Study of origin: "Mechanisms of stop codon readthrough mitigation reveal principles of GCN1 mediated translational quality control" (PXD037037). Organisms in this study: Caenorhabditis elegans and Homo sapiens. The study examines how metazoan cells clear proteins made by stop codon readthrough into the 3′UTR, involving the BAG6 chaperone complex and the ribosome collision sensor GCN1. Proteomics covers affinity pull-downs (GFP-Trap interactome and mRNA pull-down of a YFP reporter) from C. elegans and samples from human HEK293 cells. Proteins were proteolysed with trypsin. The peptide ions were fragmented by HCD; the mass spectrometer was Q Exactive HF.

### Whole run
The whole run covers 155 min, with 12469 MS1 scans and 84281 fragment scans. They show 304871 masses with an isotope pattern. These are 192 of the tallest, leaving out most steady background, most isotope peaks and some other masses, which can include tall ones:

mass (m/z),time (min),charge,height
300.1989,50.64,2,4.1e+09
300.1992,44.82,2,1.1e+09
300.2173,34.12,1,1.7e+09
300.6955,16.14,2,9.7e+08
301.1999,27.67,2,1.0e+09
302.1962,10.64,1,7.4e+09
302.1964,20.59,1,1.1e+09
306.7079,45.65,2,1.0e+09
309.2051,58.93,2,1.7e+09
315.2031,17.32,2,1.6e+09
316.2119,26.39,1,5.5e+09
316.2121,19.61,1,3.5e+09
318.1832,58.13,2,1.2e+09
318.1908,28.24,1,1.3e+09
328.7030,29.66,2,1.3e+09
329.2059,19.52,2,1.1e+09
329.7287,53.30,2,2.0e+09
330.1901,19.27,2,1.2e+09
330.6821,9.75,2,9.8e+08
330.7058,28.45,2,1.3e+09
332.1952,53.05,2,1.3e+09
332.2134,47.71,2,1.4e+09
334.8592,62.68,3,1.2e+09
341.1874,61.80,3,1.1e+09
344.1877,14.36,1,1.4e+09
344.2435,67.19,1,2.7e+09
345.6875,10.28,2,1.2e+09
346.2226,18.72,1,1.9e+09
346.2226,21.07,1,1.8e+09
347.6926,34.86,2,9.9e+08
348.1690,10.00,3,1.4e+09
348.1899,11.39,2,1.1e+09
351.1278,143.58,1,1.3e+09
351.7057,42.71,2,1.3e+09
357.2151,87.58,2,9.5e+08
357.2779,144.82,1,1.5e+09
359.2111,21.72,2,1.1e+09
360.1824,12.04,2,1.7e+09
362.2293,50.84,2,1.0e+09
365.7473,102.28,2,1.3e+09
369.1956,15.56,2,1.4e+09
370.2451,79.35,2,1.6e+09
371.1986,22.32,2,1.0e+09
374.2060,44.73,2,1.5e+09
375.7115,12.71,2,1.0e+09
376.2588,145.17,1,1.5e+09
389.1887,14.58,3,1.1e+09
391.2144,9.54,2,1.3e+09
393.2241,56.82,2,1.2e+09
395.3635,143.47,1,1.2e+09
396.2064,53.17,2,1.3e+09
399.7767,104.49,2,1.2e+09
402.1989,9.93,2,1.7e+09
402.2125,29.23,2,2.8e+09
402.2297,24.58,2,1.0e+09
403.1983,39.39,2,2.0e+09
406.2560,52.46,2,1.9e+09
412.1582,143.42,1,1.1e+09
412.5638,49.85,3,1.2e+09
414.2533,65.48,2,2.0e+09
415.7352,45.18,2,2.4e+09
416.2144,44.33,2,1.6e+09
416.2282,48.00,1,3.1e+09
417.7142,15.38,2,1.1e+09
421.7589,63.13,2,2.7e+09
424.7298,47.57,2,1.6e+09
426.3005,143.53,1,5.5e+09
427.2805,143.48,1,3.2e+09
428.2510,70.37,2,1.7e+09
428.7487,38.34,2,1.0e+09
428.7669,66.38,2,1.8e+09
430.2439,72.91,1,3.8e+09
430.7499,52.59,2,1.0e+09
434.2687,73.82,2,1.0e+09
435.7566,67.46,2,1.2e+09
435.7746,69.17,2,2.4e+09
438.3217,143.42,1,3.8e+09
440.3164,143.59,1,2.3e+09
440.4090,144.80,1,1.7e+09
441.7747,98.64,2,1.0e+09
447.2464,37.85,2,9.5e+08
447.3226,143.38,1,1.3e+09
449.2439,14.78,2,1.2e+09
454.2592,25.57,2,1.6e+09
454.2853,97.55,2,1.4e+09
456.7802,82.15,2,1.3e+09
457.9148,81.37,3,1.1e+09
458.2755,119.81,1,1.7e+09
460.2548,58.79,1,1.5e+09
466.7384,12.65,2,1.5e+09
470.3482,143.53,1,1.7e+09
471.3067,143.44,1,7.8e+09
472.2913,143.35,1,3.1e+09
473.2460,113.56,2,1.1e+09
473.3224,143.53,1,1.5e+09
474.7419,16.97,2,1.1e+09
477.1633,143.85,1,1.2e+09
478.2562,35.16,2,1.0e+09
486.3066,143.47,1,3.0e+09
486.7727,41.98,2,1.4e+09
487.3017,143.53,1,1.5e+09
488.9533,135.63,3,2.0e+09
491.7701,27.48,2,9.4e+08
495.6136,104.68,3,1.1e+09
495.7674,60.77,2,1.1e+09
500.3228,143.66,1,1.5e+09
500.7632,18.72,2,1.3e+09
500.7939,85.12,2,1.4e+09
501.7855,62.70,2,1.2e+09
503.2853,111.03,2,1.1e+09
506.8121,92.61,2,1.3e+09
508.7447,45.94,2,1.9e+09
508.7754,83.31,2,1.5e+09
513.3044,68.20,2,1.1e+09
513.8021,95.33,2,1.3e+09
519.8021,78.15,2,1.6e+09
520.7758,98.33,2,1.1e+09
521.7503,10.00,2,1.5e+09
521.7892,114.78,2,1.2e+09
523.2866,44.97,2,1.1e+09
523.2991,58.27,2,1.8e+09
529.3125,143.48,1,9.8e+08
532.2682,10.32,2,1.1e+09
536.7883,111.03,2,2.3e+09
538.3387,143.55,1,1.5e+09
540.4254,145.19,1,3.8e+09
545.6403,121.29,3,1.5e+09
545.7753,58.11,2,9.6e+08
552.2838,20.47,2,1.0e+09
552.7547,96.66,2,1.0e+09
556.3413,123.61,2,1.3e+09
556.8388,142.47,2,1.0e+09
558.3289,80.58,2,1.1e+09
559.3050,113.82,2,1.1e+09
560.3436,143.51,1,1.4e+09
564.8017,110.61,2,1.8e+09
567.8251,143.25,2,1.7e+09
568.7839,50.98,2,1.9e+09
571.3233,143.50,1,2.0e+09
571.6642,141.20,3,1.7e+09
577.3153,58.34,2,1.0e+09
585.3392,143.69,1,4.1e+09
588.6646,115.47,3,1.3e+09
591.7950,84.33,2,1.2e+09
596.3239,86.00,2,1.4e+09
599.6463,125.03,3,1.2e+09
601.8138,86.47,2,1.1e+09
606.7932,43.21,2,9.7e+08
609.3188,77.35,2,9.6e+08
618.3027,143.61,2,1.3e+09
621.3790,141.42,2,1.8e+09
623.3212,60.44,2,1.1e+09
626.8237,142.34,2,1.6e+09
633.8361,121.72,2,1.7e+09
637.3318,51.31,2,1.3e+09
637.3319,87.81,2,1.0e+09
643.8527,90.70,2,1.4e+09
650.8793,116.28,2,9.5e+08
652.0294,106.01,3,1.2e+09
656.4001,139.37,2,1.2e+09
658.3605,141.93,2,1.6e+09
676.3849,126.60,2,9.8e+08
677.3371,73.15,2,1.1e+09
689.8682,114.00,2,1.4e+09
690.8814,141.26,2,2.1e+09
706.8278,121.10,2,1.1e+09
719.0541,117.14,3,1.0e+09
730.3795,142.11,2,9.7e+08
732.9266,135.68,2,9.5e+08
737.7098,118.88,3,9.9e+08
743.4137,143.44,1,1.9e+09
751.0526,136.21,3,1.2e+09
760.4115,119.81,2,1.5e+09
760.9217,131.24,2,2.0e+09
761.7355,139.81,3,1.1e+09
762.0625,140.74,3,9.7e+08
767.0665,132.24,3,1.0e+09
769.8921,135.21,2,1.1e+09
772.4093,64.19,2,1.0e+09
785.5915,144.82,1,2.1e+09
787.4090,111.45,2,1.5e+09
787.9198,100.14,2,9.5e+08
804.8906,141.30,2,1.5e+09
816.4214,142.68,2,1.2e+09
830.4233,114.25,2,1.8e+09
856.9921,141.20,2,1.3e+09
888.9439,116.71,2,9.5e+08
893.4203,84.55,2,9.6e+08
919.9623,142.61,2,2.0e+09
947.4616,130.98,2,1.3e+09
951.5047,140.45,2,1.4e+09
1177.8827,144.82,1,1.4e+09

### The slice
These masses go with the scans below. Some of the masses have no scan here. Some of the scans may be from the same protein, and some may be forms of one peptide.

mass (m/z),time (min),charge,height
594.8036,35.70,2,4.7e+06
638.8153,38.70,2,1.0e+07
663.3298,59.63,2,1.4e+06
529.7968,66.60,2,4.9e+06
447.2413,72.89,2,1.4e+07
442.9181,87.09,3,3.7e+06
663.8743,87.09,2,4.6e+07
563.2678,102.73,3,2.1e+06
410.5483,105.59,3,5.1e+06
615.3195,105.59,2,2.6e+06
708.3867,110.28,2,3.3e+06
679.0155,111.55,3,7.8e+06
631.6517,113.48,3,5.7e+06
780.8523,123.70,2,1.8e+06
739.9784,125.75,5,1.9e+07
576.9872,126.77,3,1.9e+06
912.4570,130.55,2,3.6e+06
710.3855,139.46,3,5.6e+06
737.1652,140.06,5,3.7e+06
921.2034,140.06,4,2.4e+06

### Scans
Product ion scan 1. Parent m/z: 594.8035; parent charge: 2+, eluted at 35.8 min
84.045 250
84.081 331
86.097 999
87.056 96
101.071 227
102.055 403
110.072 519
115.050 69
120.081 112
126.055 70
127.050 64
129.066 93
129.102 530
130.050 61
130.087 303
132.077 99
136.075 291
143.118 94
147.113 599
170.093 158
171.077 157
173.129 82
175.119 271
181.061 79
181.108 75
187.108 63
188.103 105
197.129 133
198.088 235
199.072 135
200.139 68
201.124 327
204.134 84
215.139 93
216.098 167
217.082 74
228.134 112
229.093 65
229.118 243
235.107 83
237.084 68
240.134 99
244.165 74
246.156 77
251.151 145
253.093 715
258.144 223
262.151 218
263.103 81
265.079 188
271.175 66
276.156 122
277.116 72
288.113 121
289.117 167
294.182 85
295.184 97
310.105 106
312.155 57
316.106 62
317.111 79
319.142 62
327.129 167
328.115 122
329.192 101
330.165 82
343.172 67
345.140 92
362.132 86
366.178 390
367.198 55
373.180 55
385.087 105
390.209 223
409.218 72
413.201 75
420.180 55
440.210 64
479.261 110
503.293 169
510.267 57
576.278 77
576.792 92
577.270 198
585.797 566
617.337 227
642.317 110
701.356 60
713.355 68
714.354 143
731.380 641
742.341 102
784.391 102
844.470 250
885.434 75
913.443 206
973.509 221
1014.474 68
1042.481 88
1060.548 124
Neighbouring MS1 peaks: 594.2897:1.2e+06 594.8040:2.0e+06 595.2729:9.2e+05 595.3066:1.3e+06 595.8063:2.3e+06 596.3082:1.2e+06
ID: QSEINNLQSR
Probability: 0.99
Peaks accounted for:
| m/z | ion |
|---|---|
| 84.045 | E-H2O immonium |
| 86.097 | L/I immonium |
| 87.056 | N immonium |
| 101.071 | a1 |
| 102.055 | E immonium |
| 175.119 | y1 |
| 188.103 | a2 |
| 198.088 | b2-H2O |
| 199.072 | b2-NH3 |
| 216.098 | b2 |
| 262.151 | y2 |
| 312.155 | internal SEI-H2O |
| 327.129 | b3-H2O |
| 328.115 | b3-NH3 |
| 330.165 | internal SEI |
| 345.140 | b3 |
| 373.180 | y3-NH3 |
| 390.209 | y3 |
| 440.210 | b4-H2O |
| 503.293 | y4 |
| 585.797 | parent-H2O++ |
| 617.337 | y5 |
| 714.354 | y6-NH3 |
| 731.380 | y6 |
| 844.470 | y7 |
| 973.509 | y8 |
| 1014.474 | b9 |
| 1060.548 | y9 |

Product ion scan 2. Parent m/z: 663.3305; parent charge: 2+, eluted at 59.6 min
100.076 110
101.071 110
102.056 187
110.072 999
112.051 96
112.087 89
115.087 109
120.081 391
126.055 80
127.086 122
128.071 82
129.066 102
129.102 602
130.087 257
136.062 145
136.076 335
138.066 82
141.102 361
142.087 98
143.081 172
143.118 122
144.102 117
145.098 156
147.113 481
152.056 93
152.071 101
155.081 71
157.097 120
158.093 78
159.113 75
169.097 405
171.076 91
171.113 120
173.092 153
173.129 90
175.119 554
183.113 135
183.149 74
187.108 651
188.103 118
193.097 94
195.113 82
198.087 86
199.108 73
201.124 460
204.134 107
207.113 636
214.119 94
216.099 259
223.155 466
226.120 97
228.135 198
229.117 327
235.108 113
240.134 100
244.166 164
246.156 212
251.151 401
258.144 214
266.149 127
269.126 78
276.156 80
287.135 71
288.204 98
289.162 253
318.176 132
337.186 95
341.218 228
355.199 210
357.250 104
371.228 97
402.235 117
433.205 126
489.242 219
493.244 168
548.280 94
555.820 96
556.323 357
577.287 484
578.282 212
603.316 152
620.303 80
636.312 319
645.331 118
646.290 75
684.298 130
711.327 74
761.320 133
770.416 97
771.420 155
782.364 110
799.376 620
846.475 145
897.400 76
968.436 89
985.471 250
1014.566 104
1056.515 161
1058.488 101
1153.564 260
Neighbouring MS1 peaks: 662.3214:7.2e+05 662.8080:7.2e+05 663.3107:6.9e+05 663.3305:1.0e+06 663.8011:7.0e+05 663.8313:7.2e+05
ID: ATPAK[+58.0055]YFGGEAR
Probability: 0.75
Peaks accounted for:
| m/z | ion |
|---|---|
| 102.056 | E immonium |
| 112.087 | R-NH3 immonium |
| 120.081 | F immonium |
| 136.076 | Y immonium |
| 145.098 | a2 |
| 155.081 | b2-H2O |
| 158.093 | y1-NH3 |
| 173.092 | b2 |
| 175.119 | y1 |
| 246.156 | y2 |
| 355.199 | internal PAK[+58.0055] |
| 489.242 | y5 |
| 493.244 | y8++ |
| 577.287 | y10++ |
| 636.312 | y6 |
| 799.376 | y7 |
| 968.436 | y8-NH3 |
| 985.471 | y8 |
| 1056.515 | y9 |
| 1153.564 | y10 |

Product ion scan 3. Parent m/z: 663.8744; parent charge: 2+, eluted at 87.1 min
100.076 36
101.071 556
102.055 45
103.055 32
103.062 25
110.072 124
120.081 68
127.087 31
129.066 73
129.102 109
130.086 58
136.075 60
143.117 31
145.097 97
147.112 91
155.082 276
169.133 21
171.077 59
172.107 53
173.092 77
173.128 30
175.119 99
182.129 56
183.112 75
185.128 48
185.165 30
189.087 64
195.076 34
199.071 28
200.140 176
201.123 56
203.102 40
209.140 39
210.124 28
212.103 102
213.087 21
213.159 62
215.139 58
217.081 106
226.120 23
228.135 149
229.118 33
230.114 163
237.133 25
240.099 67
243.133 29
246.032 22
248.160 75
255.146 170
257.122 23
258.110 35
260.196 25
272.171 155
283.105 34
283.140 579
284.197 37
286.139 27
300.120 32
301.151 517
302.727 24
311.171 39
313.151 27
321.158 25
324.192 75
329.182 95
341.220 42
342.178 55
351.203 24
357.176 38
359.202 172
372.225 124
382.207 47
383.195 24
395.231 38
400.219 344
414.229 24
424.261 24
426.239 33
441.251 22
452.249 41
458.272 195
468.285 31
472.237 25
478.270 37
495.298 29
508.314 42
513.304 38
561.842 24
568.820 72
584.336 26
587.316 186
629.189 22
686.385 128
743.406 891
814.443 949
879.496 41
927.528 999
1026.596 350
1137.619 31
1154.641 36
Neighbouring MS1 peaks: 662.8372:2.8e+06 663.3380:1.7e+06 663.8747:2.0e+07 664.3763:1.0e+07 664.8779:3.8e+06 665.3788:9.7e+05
ID: ATQVLAGVEVSPR
Probability: 0.99
Peaks accounted for:
| m/z | ion |
|---|---|
| 101.071 | Q immonium |
| 102.055 | E immonium |
| 129.066 | internal AG |
| 145.097 | a2 |
| 155.082 | b2-H2O |
| 173.092 | b2 |
| 175.119 | y1 |
| 185.128 | internal LA |
| 185.165 | internal VL-CO |
| 200.140 | internal QV-CO |
| 201.123 | internal VE-CO |
| 212.103 | internal TQ-H2O |
| 213.159 | internal VL |
| 228.135 | internal QV |
| 229.118 | internal VE |
| 230.114 | internal TQ |
| 255.146 | y2-NH3 |
| 272.171 | y2 |
| 283.140 | b3-H2O |
| 284.197 | internal VLA |
| 286.139 | internal GVE |
| 301.151 | b3 |
| 311.171 | internal TQV-H2O |
| 329.182 | internal TQV |
| 341.220 | internal QVL |
| 342.178 | y3-NH3 |
| 357.176 | internal AGVE |
| 359.202 | y3 |
| 372.225 | a4 |
| 382.207 | b4-H2O |
| 383.195 | b4-NH3 |
| 400.219 | b4 |
| 441.251 | y4-NH3 |
| 458.272 | y4 |
| 495.298 | b5-H2O |
| 513.304 | b5 |
| 568.820 | y11-H2O++ |
| 584.336 | b6 |
| 587.316 | y5 |
| 686.385 | y6 |
| 743.406 | y7 |
| 814.443 | y8 |
| 927.528 | y9 |
| 1026.596 | y10 |
| 1137.619 | y11-NH3 |
| 1154.641 | y11 |

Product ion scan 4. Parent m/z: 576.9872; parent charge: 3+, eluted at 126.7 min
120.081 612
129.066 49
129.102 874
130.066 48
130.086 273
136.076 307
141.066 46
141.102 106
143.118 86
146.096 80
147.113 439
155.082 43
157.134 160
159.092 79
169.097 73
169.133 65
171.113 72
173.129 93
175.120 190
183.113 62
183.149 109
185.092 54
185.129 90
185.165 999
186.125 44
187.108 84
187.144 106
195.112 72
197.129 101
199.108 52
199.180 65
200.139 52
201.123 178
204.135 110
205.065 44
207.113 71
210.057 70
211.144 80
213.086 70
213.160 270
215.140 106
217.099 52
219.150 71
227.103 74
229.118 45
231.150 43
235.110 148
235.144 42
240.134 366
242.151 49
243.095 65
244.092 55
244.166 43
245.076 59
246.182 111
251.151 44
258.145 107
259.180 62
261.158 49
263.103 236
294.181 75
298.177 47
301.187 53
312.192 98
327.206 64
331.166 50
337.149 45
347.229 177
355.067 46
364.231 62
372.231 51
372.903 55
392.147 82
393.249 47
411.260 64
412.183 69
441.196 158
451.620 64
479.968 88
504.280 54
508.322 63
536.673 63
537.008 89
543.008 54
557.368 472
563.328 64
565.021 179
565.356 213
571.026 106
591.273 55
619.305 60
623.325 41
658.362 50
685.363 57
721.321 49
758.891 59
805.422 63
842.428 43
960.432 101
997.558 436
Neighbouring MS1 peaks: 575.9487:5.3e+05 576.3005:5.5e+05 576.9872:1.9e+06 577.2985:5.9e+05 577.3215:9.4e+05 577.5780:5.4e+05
ID: LVFDEKPDLDPITVK
Probability: 0.99
Peaks accounted for:
| m/z | ion |
|---|---|
| 120.081 | F immonium |
| 129.102 | y1-H2O |
| 130.086 | y1-NH3 |
| 147.113 | y1 |
| 185.165 | a2 |
| 213.160 | b2 |
| 246.182 | y2 |
| 294.181 | internal PIT-H2O |
| 312.192 | internal PIT |
| 347.229 | y3 |
| 392.147 | internal FDE |
| 411.260 | internal PITV |
| 441.196 | internal PDLD |
| 557.368 | y5 |
| 563.328 | y10++ |
| 685.363 | y12++ |
| 758.891 | y13++ |
| 997.558 | y9 |

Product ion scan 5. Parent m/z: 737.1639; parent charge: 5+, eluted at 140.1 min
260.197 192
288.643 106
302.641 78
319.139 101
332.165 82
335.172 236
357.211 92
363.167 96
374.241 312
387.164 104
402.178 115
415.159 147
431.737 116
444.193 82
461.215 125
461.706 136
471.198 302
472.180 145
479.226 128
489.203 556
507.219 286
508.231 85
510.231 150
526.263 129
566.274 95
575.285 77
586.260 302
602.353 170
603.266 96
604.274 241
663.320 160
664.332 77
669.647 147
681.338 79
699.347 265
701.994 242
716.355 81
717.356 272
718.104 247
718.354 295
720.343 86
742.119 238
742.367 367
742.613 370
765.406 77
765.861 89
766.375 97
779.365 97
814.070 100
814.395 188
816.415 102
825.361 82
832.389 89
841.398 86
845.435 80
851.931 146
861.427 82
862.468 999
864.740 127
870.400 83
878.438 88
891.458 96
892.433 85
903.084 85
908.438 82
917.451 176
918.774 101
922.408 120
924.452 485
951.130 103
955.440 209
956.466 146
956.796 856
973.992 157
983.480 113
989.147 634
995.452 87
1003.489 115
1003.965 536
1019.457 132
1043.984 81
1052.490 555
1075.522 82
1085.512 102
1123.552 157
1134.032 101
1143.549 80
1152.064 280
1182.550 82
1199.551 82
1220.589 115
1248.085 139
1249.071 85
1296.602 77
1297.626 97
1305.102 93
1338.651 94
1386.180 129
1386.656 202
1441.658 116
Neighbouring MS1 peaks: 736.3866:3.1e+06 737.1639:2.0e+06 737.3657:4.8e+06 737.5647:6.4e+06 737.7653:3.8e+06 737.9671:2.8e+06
ID: TGGFGSPLPPPSFHGPSDLMAHRPTYDPYLDNLK
Probability: 0.99
Peaks accounted for:
| m/z | ion |
|---|---|
| 260.197 | y2 |
| 319.139 | internal GGFG |
| 335.172 | a4 |
| 357.211 | y3-NH3 |
| 363.167 | b4 |
| 374.241 | y3 |
| 402.178 | b5-H2O |
| 431.737 | y7++ |
| 479.226 | a6 |
| 489.203 | b6-H2O |
| 507.219 | b6 |
| 526.263 | internal PPPSF |
| 566.274 | internal PPSFH |
| 586.260 | b7-H2O |
| 602.353 | y5 |
| 604.274 | b7 |
| 681.338 | b14-H2O++ |
| 699.347 | b8-H2O |
| 717.356 | b8 |
| 765.406 | y6 |
| 814.070 | y21+++ |
| 816.415 | y13++ |
| 845.435 | y7-NH3 |
| 851.931 | y14++ |
| 862.468 | y7 |
| 908.438 | y15-H2O++ |
| 917.451 | y15++ |
| 924.452 | y24+++ |
| 956.796 | y25+++ |
| 973.992 | y16++ |
| 989.147 | y26+++ |
| 1085.512 | b22-H2O++ |
| 1123.552 | y19++ |
| 1143.549 | y20-NH3++ |
| 1152.064 | y20++ |
| 1220.589 | y21++ |
| 1338.651 | y11 |
| 1386.180 | y24++ |

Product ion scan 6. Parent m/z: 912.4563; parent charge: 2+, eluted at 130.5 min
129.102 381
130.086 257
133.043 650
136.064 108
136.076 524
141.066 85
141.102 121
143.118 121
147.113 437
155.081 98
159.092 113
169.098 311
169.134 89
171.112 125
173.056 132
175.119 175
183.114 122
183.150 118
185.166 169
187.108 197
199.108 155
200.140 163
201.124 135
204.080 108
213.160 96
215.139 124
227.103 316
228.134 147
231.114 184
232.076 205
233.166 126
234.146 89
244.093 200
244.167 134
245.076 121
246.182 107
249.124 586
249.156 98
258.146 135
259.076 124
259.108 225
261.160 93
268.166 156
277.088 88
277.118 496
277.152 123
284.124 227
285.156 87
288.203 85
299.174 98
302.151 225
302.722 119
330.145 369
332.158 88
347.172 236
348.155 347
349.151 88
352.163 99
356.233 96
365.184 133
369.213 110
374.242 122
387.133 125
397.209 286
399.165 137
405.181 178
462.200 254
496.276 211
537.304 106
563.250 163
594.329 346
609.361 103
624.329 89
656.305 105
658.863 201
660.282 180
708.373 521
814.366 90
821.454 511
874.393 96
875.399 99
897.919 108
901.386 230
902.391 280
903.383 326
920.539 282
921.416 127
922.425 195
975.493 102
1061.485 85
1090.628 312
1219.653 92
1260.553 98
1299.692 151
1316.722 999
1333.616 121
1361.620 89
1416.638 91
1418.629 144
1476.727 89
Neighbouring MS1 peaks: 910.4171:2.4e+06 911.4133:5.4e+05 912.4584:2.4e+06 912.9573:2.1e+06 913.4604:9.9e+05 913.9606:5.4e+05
ID: EFAC[+57.0215]PEGLVINGYQVK
Probability: 0.99
Peaks accounted for:
| m/z | ion |
|---|---|
| 129.102 | y1-H2O |
| 130.086 | y1-NH3 |
| 133.043 | C(cam) immonium |
| 136.076 | Y immonium |
| 147.113 | y1 |
| 246.182 | y2 |
| 249.124 | a2 |
| 259.108 | b2-H2O |
| 277.118 | b2 |
| 284.124 | internal PEG |
| 285.156 | internal ING |
| 330.145 | b3-H2O |
| 348.155 | b3 |
| 349.151 | internal GYQ |
| 374.242 | y3 |
| 387.133 | internal C[+57.0215]PE |
| 397.209 | internal PEGL |
| 496.276 | internal PEGLV |
| 537.304 | y4 |
| 594.329 | y5 |
| 609.361 | internal PEGLVI |
| 658.863 | y12++ |
| 708.373 | y6 |
| 821.454 | y7 |
| 1090.628 | y10 |
| 1219.653 | y11 |
| 1299.692 | y12-NH3 |
| 1316.722 | y12 |

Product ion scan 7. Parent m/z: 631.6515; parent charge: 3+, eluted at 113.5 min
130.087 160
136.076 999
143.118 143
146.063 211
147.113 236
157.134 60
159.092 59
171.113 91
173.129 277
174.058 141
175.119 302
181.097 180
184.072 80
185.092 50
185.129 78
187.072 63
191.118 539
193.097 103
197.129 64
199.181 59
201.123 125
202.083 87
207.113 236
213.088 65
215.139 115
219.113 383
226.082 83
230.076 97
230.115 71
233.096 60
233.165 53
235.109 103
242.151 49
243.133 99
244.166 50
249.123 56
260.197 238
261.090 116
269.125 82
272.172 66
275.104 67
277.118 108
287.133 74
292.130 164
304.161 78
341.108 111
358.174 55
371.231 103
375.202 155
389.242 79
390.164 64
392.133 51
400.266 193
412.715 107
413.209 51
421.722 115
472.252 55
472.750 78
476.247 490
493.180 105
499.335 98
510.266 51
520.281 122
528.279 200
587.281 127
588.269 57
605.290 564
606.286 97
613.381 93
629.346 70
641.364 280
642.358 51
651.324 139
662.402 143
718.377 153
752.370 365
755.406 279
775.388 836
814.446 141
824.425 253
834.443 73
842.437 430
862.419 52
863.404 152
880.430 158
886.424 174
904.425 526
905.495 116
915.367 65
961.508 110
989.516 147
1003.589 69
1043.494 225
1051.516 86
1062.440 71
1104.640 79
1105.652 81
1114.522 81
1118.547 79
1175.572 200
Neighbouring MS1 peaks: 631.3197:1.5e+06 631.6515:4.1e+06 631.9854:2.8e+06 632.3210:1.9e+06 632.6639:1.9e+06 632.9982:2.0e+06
ID: ERELLNSFEGLETAER
Probability: 0.99
Peaks accounted for:
| m/z | ion |
|---|---|
| 175.119 | y1 |
| 230.115 | y4-NH3++ |
| 269.125 | b2-NH3 |
| 287.133 | y2-NH3 |
| 304.161 | y2 |
| 358.174 | y3-NH3 |
| 375.202 | y3 |
| 412.715 | b7-H2O++ |
| 413.209 | b7-NH3++ |
| 421.722 | b7++ |
| 476.247 | y4 |
| 510.266 | b4-H2O |
| 528.279 | b4 |
| 587.281 | y5-H2O |
| 588.269 | y5-NH3 |
| 605.290 | y5 |
| 641.364 | b5 |
| 718.377 | y6 |
| 755.406 | b6 |
| 775.388 | y7 |
| 814.446 | a7 |
| 824.425 | b7-H2O |
| 842.437 | b7 |
| 886.424 | y8-H2O |
| 961.508 | a8 |
| 989.516 | b8 |
| 1051.516 | y9 |
| 1118.547 | b9 |
| 1175.572 | b10 |

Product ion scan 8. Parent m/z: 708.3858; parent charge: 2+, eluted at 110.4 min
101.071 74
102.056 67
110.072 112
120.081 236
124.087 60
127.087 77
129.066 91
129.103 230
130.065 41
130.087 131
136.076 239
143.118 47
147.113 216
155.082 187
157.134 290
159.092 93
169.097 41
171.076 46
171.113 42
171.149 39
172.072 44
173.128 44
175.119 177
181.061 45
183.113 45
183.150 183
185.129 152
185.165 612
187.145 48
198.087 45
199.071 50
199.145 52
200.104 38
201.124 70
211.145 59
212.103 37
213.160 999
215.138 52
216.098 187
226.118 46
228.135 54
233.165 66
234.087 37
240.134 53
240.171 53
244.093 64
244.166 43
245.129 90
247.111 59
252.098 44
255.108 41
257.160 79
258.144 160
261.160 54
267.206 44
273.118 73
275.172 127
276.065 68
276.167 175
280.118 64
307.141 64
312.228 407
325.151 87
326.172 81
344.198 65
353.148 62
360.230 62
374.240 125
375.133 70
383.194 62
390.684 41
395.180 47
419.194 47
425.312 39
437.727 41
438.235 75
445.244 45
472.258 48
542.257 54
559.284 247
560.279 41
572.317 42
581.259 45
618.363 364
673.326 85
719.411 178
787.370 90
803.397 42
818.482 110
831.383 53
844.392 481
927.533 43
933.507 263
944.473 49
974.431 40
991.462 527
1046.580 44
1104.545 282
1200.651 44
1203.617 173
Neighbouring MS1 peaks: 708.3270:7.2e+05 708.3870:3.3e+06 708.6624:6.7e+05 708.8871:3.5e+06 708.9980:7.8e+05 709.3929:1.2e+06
ID: TNGPIDVTPFVQK
Probability: 0.90
Peaks accounted for:
| m/z | ion |
|---|---|
| 101.071 | Q immonium |
| 120.081 | F immonium |
| 129.103 | y1-H2O |
| 130.087 | y1-NH3 |
| 147.113 | y1 |
| 198.087 | b2-H2O |
| 199.071 | b2-NH3 |
| 216.098 | b2 |
| 245.129 | a3 |
| 255.108 | b3-H2O |
| 257.160 | y2-H2O |
| 258.144 | y2-NH3 |
| 273.118 | b3 |
| 275.172 | y2 |
| 326.172 | internal PID |
| 344.198 | internal PFV |
| 353.148 | b4-NH3 |
| 374.240 | y3 |
| 383.194 | internal GPID |
| 445.244 | internal VTPF |
| 472.258 | internal PFVQ |
| 572.317 | y10++ |
| 581.259 | b6-NH3 |
| 618.363 | y5 |
| 719.411 | y6 |
| 818.482 | y7 |
| 933.507 | y8 |
| 1046.580 | y9 |
| 1200.651 | y11 |

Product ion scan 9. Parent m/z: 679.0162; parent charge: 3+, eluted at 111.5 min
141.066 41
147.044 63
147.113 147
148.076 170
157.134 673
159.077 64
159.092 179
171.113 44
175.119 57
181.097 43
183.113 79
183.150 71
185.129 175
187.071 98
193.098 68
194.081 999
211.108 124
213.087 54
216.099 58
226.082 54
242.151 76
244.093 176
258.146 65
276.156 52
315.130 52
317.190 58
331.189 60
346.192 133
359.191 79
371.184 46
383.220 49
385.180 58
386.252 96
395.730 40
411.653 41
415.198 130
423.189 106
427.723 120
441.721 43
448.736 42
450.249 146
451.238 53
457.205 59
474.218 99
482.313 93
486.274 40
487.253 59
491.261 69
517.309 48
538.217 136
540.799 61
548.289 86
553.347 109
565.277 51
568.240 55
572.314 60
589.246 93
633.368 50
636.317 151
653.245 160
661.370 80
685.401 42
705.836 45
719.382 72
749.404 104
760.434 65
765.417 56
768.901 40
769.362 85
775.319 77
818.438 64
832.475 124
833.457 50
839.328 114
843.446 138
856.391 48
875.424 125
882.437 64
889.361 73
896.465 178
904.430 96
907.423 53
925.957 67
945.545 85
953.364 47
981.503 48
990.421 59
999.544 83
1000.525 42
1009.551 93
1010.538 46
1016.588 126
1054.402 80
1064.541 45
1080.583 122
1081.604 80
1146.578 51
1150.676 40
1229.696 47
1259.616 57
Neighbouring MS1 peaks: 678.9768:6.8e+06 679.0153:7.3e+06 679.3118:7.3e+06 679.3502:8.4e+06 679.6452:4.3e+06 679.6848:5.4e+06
ID: AIGEQNENVAIFLADM[+15.9949]RK
Probability: 0.99
Peaks accounted for:
| m/z | ion |
|---|---|
| 147.113 | y1 |
| 157.134 | a2 |
| 185.129 | b2 |
| 242.151 | b3 |
| 315.130 | internal GEQ |
| 386.252 | y3-CH4SO |
| 448.736 | y7++ |
| 450.249 | y3 |
| 457.205 | internal NENV |
| 540.799 | y9++ |
| 565.277 | y4 |
| 572.314 | y5-CH4SO |
| 636.317 | y5 |
| 685.401 | y6-CH4SO |
| 749.404 | y6 |
| 768.901 | y13++ |
| 856.391 | b8 |
| 896.465 | y7 |
| 925.957 | y16++ |
| 1009.551 | y8 |
| 1016.588 | y9-CH4SO |
| 1080.583 | y9 |
| 1229.696 | y11-CH4SO |

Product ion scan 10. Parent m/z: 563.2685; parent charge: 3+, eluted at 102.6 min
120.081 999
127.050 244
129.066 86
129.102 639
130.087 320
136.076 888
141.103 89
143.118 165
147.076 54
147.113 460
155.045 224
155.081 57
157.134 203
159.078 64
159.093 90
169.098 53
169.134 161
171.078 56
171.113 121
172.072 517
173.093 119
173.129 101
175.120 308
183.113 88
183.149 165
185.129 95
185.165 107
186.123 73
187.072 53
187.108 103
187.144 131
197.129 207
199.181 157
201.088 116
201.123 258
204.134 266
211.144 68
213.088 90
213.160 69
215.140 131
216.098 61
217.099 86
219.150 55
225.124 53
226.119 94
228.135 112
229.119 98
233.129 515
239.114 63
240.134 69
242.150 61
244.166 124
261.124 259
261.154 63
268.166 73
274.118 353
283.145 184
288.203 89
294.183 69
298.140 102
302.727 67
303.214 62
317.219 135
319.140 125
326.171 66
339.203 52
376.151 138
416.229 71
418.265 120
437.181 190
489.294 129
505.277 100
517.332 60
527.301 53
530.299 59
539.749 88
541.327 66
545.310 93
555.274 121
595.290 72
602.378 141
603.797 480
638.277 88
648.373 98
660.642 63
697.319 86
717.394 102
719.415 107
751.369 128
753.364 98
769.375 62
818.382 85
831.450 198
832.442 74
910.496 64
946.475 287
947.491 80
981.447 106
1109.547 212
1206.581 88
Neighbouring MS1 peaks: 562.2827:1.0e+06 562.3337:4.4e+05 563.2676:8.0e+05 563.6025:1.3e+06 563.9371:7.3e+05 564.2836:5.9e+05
ID: GNFYPYDNDIWRK
Probability: 0.99
Peaks accounted for:
| m/z | ion |
|---|---|
| 120.081 | F immonium |
| 129.102 | y1-H2O |
| 130.087 | y1-NH3 |
| 136.076 | Y immonium |
| 147.113 | y1 |
| 155.045 | b2-NH3 |
| 159.093 | W immonium |
| 172.072 | b2 |
| 303.214 | y2 |
| 319.140 | b3 |
| 376.151 | internal PYD |
| 416.229 | y6++ |
| 489.294 | y3 |
| 555.274 | y8++ |
| 595.290 | y9-NH3++ |
| 602.378 | y4 |
| 603.797 | y9++ |
| 831.450 | y6 |
| 946.475 | y7 |
| 1109.547 | y8 |
| 1206.581 | y9 |

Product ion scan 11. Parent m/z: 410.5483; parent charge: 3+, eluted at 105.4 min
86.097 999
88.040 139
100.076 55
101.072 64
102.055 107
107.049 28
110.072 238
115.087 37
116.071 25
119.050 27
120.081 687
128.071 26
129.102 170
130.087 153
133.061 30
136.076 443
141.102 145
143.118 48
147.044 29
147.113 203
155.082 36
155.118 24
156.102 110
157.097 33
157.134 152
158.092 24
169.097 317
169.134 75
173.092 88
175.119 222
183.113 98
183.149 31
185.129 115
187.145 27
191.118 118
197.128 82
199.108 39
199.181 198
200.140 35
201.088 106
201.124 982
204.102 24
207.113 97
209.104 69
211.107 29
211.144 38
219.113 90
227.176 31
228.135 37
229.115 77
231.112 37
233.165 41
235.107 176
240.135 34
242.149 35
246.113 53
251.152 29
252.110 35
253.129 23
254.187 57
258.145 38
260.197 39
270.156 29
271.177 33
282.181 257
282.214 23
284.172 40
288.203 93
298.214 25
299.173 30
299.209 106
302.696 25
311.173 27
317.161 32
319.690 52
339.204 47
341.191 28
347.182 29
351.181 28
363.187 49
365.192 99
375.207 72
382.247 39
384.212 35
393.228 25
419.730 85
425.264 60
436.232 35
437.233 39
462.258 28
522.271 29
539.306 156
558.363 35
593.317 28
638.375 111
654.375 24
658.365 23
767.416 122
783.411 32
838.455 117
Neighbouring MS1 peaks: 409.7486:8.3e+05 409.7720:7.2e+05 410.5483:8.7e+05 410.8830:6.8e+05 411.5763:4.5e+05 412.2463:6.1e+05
ID: DIFSEVNHIR
Probability: 0.99
Peaks accounted for:
| m/z | ion |
|---|---|
| 86.097 | L/I immonium |
| 88.040 | a1 |
| 102.055 | E immonium |
| 110.072 | H immonium |
| 120.081 | F immonium |
| 158.092 | y1-NH3 |
| 175.119 | y1 |
| 201.124 | a2 |
| 207.113 | internal FS-CO |
| 211.107 | b2-H2O |
| 229.115 | b2 |
| 235.107 | internal FS |
| 251.152 | internal HI |
| 252.110 | internal NH |
| 270.156 | y4++ |
| 271.177 | y2-NH3 |
| 288.203 | y2 |
| 311.173 | y5-NH3++ |
| 319.690 | y5++ |
| 351.181 | internal VNH |
| 365.192 | internal NHI |
| 375.207 | y6-H2O++ |
| 384.212 | y6++ |
| 425.264 | y3 |
| 539.306 | y4 |
| 638.375 | y5 |
| 767.416 | y6 |

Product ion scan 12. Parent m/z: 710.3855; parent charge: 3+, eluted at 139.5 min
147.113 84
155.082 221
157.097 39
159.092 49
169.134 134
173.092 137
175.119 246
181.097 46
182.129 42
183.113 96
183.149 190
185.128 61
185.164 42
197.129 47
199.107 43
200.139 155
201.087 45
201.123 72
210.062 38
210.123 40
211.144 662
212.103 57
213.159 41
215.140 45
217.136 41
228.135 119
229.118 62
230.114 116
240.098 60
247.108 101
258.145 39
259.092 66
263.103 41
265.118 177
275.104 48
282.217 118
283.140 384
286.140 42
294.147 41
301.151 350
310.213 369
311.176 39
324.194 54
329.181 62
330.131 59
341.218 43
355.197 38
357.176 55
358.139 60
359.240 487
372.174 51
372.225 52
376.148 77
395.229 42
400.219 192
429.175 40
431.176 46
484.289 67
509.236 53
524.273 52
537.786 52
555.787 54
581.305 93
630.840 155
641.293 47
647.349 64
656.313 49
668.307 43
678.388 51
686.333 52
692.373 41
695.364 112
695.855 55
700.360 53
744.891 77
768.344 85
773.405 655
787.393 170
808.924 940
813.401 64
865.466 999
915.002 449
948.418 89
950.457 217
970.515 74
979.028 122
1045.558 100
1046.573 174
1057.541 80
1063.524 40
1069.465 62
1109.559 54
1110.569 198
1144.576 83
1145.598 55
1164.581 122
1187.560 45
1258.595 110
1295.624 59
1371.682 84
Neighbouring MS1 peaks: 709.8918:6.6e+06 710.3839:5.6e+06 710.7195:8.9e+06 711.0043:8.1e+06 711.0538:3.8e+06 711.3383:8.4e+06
Against scan 3, the neutral mass is about 802.40 Da heavier. Recurring here: that scan's b2, b3, b4 and y1.
ID: ATQVLAGVEVSPREFADAIR
Probability: 0.99
Peaks accounted for:
| m/z | ion |
|---|---|
| 155.082 | b2-H2O |
| 157.097 | internal GV |
| 173.092 | b2 |
| 175.119 | y1 |
| 185.128 | internal LA |
| 185.164 | internal VL-CO |
| 200.139 | internal QV-CO |
| 201.123 | internal VE-CO |
| 212.103 | internal TQ-H2O |
| 213.159 | internal VL |
| 228.135 | internal QV |
| 229.118 | internal VE |
| 230.114 | internal TQ |
| 283.140 | b3-H2O |
| 286.140 | internal GVE |
| 301.151 | b3 |
| 329.181 | internal TQV |
| 341.218 | internal QVL |
| 357.176 | internal AGVE |
| 359.240 | y3 |
| 372.225 | a4 |
| 400.219 | b4 |
| 537.786 | y9++ |
| 581.305 | y10++ |
| 630.840 | y11++ |
| 692.373 | y6 |
| 695.364 | y12++ |
| 744.891 | y13++ |
| 773.405 | y14++ |
| 808.924 | y15++ |
| 865.466 | y16++ |
| 915.002 | y17++ |
| 970.515 | y18-NH3++ |
| 979.028 | y18++ |
| 1057.541 | y9-NH3 |
| 1144.576 | y10-NH3 |

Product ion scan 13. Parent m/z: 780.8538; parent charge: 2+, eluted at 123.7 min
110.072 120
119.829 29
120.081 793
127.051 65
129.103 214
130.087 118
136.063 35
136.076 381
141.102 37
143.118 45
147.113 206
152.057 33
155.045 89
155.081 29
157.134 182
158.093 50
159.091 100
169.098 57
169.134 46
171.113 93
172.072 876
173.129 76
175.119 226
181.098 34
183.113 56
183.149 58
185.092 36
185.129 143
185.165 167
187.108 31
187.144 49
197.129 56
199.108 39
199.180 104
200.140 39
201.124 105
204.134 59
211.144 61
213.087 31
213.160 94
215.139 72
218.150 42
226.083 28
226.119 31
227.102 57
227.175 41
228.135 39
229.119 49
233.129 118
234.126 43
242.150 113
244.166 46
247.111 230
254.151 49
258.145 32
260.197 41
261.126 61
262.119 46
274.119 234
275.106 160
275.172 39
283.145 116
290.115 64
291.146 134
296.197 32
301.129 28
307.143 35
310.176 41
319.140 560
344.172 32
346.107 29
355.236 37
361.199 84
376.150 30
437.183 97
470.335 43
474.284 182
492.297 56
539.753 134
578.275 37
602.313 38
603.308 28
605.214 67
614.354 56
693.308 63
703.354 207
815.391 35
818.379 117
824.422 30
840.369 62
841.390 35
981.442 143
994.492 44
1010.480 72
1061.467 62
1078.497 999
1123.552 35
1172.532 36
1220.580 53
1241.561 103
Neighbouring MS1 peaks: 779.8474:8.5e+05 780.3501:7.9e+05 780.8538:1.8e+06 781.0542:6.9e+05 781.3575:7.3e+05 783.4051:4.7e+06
ID: GNFYPYDNDIWR picked at isotope +1
Probability: 0.99
Peaks accounted for:
| m/z | ion |
|---|---|
| 120.081 | F immonium |
| 136.076 | Y immonium |
| 155.045 | b2-NH3 |
| 158.093 | y1-NH3 |
| 159.091 | W immonium |
| 172.072 | b2 |
| 175.119 | y1 |
| 201.124 | internal DI-CO |
| 229.119 | internal DI |
| 233.129 | internal YP-CO |
| 234.126 | internal NF-CO |
| 261.126 | internal YP |
| 262.119 | internal NF |
| 291.146 | a3 |
| 301.129 | b3-H2O |
| 319.140 | b3 |
| 344.172 | y2-NH3 |
| 361.199 | y2 |
| 376.150 | internal PYD |
| 474.284 | y3 |
| 539.753 | y8++ |
| 703.354 | y5 |
| 818.379 | y6 |
| 981.442 | y7 |
| 1061.467 | y8-NH3 |
| 1078.497 | y8 |
| 1241.561 | y9 |

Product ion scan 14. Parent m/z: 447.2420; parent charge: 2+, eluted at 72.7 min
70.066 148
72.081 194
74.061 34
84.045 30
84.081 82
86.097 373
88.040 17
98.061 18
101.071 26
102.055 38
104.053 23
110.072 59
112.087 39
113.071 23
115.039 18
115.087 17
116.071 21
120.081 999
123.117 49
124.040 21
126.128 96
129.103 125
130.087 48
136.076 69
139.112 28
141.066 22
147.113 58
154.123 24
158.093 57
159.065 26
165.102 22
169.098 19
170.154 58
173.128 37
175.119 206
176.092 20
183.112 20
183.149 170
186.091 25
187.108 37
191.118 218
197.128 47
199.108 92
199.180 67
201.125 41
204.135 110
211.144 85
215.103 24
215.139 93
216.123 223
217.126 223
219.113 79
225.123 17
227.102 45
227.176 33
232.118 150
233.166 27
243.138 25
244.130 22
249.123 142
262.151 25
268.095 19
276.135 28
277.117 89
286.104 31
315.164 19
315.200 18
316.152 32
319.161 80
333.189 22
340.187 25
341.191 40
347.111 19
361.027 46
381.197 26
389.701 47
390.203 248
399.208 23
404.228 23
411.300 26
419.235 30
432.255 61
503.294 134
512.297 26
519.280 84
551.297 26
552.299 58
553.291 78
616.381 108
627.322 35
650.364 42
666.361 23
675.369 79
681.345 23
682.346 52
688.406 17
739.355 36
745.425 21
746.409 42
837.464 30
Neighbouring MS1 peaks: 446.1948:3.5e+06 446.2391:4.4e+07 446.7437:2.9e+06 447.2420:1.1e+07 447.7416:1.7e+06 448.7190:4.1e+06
ID: FAGVSLDGK
Probability: 0.99
Peaks accounted for:
| m/z | ion |
|---|---|
| 72.081 | V immonium |
| 84.081 | K-NH3 immonium |
| 86.097 | L/I immonium |
| 88.040 | D immonium |
| 120.081 | F immonium |
| 129.103 | y1-H2O |
| 130.087 | y1-NH3 |
| 147.113 | y1 |
| 187.108 | y2-NH3 |
| 191.118 | a2 |
| 204.135 | y2 |
| 219.113 | b2 |
| 244.130 | internal GVS |
| 276.135 | b3 |
| 316.152 | internal SLD |
| 319.161 | y3 |
| 519.280 | y5 |
| 675.369 | y7 |
| 746.409 | y8 |

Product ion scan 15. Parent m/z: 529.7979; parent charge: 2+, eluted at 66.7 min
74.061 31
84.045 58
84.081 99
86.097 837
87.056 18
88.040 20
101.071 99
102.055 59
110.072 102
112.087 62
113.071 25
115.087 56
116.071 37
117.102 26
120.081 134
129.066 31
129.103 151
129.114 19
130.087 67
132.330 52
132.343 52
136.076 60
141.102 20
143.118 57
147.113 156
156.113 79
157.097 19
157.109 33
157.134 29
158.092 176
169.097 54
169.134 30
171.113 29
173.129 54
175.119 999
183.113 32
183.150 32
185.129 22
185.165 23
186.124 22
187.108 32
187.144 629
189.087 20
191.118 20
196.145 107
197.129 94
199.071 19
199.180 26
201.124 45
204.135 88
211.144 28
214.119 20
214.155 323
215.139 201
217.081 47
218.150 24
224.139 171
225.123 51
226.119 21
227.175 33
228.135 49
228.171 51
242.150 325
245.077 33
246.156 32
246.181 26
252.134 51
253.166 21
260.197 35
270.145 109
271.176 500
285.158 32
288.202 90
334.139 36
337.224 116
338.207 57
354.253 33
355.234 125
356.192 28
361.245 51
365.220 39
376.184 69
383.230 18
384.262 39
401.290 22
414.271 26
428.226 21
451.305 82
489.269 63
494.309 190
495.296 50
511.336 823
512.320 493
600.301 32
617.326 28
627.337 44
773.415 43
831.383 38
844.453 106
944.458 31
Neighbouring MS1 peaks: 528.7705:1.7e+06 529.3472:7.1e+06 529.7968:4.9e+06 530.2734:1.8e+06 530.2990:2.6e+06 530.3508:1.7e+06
ID: TLAGVQLGN[+0.9840]GK
Probability: 0.90
Peaks accounted for:
| m/z | ion |
|---|---|
| 74.061 | a1 |
| 84.045 | Q-NH3 immonium |
| 84.081 | K-NH3 immonium |
| 86.097 | L/I immonium |
| 101.071 | Q immonium |
| 129.103 | y1-H2O |
| 130.087 | y1-NH3 |
| 147.113 | y1 |
| 186.124 | y2-H2O |
| 187.108 | y2-NH3 |
| 187.144 | a2 |
| 197.129 | b2-H2O |
| 204.135 | y2 |
| 215.139 | b2 |
| 228.135 | internal AGV |
| 242.150 | internal LAG |
| 285.158 | internal GVQ |
| 356.192 | internal AGVQ |
| 376.184 | y4 |
| 489.269 | y5 |
| 600.301 | y6-NH3 |
| 617.326 | y6 |
| 773.415 | y8 |
| 844.453 | y9 |

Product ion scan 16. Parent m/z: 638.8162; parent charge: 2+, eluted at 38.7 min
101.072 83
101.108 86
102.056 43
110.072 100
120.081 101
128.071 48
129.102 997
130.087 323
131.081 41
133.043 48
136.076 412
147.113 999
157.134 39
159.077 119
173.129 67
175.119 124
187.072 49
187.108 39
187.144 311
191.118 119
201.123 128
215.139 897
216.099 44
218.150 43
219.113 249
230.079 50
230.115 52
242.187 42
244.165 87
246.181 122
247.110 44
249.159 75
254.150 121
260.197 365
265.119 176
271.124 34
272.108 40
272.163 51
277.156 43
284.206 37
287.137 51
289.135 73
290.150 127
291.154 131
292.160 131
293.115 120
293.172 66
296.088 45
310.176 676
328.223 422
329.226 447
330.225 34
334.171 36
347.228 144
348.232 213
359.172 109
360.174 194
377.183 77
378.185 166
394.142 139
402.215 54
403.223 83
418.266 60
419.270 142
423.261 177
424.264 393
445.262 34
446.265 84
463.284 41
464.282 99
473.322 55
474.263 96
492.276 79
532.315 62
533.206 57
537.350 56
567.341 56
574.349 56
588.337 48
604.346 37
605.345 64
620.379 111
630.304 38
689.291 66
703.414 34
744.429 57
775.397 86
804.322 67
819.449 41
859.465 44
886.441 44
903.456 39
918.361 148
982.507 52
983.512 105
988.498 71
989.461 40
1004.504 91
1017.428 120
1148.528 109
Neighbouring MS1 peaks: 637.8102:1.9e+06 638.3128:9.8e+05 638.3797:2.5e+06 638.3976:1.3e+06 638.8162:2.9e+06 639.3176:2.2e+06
ID: KC[+57.0215]EDGVDNVIK
Probability: 0.99
Peaks accounted for:
| m/z | ion |
|---|---|
| 101.108 | a1 |
| 102.056 | E immonium |
| 129.102 | y1-H2O |
| 130.087 | y1-NH3 |
| 133.043 | C(cam) immonium |
| 147.113 | y1 |
| 242.187 | y2-H2O |
| 260.197 | y2 |
| 271.124 | b2-H2O |
| 272.108 | b2-NH3 |
| 289.135 | b2 |
| 533.206 | b4 |
| 588.337 | y5 |
| 630.304 | parent-NH3++ |
| 689.291 | b6 |
| 744.429 | y7 |
| 804.322 | b7 |
| 859.465 | y8 |
| 918.361 | b8 |
| 988.498 | y9 |
| 1017.428 | b9 |
| 1148.528 | y10 |

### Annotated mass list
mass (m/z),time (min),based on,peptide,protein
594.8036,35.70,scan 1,QSEINNLQSR,Coiled-coil domain-containing protein 51 (H2KZ70)
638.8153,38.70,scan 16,KC[+57.0215]EDGVDNVIK,dct-18
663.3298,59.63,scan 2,ATPAK[+58.0055]YFGGEAR (uncertain),"ucr-2.1, if the peptide is right"
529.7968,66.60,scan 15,TLAGVQLGN[+0.9840]GK,dct-18
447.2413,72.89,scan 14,FAGVSLDGK,aly-1
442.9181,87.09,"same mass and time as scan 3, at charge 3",ATQVLAGVEVSPR,ucr-2.1
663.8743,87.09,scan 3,ATQVLAGVEVSPR,ucr-2.1
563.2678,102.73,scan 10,GNFYPYDNDIWRK,Secreted protein (Q21897)
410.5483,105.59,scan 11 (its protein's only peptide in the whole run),DIFSEVNHIR,col-96 (rests on one peptide)
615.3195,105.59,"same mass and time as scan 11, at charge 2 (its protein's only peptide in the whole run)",DIFSEVNHIR,col-96 (rests on one peptide)
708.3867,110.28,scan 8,TNGPIDVTPFVQK,dct-18
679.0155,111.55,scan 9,AIGEQNENVAIFLADM[+15.9949]RK,Coiled-coil domain-containing protein 51 (H2KZ70)
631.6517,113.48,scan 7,ERELLNSFEGLETAER,Coiled-coil domain-containing protein 51 (H2KZ70)
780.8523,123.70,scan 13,GNFYPYDNDIWR picked at isotope +1,Secreted protein (Q21897)
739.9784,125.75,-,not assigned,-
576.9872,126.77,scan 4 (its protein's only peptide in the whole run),LVFDEKPDLDPITVK,sas-7 (rests on one peptide)
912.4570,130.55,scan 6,EFAC[+57.0215]PEGLVINGYQVK,Secreted protein (Q21897)
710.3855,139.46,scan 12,ATQVLAGVEVSPREFADAIR,ucr-2.1
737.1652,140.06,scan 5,TGGFGSPLPPPSFHGPSDLMAHRPTYDPYLDNLK,hsp-25
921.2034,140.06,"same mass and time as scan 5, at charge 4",TGGFGSPLPPPSFHGPSDLMAHRPTYDPYLDNLK,hsp-25

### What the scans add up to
- Scans 1, 7 and 9: 3 peptides of Coiled-coil domain-containing protein 51 (CELE_ZC477.3, H2KZ70). These scans cover residues 73-82, 114-129 and 200-217 of its 330 residues.
- Scans 3 and 12: 2 peptides of Peptidase_M16 domain-containing protein (ucr-2.1, G5EDD1). These scans cover residues 370-389 of its 424 residues. Scan 2 may belong here too.
- Scans 6, 10 and 13: 3 peptides of Secreted protein (CELE_R105.1, Q21897). These scans cover residues 27-42 and 80-92 of its 185 residues.
- Scans 8, 15 and 16: 3 peptides of DAF-16/FOXO Controlled, germline Tumor affecting (dct-18, O62277). These scans cover residues 18-28, 140-152 and 181-191 of its 223 residues.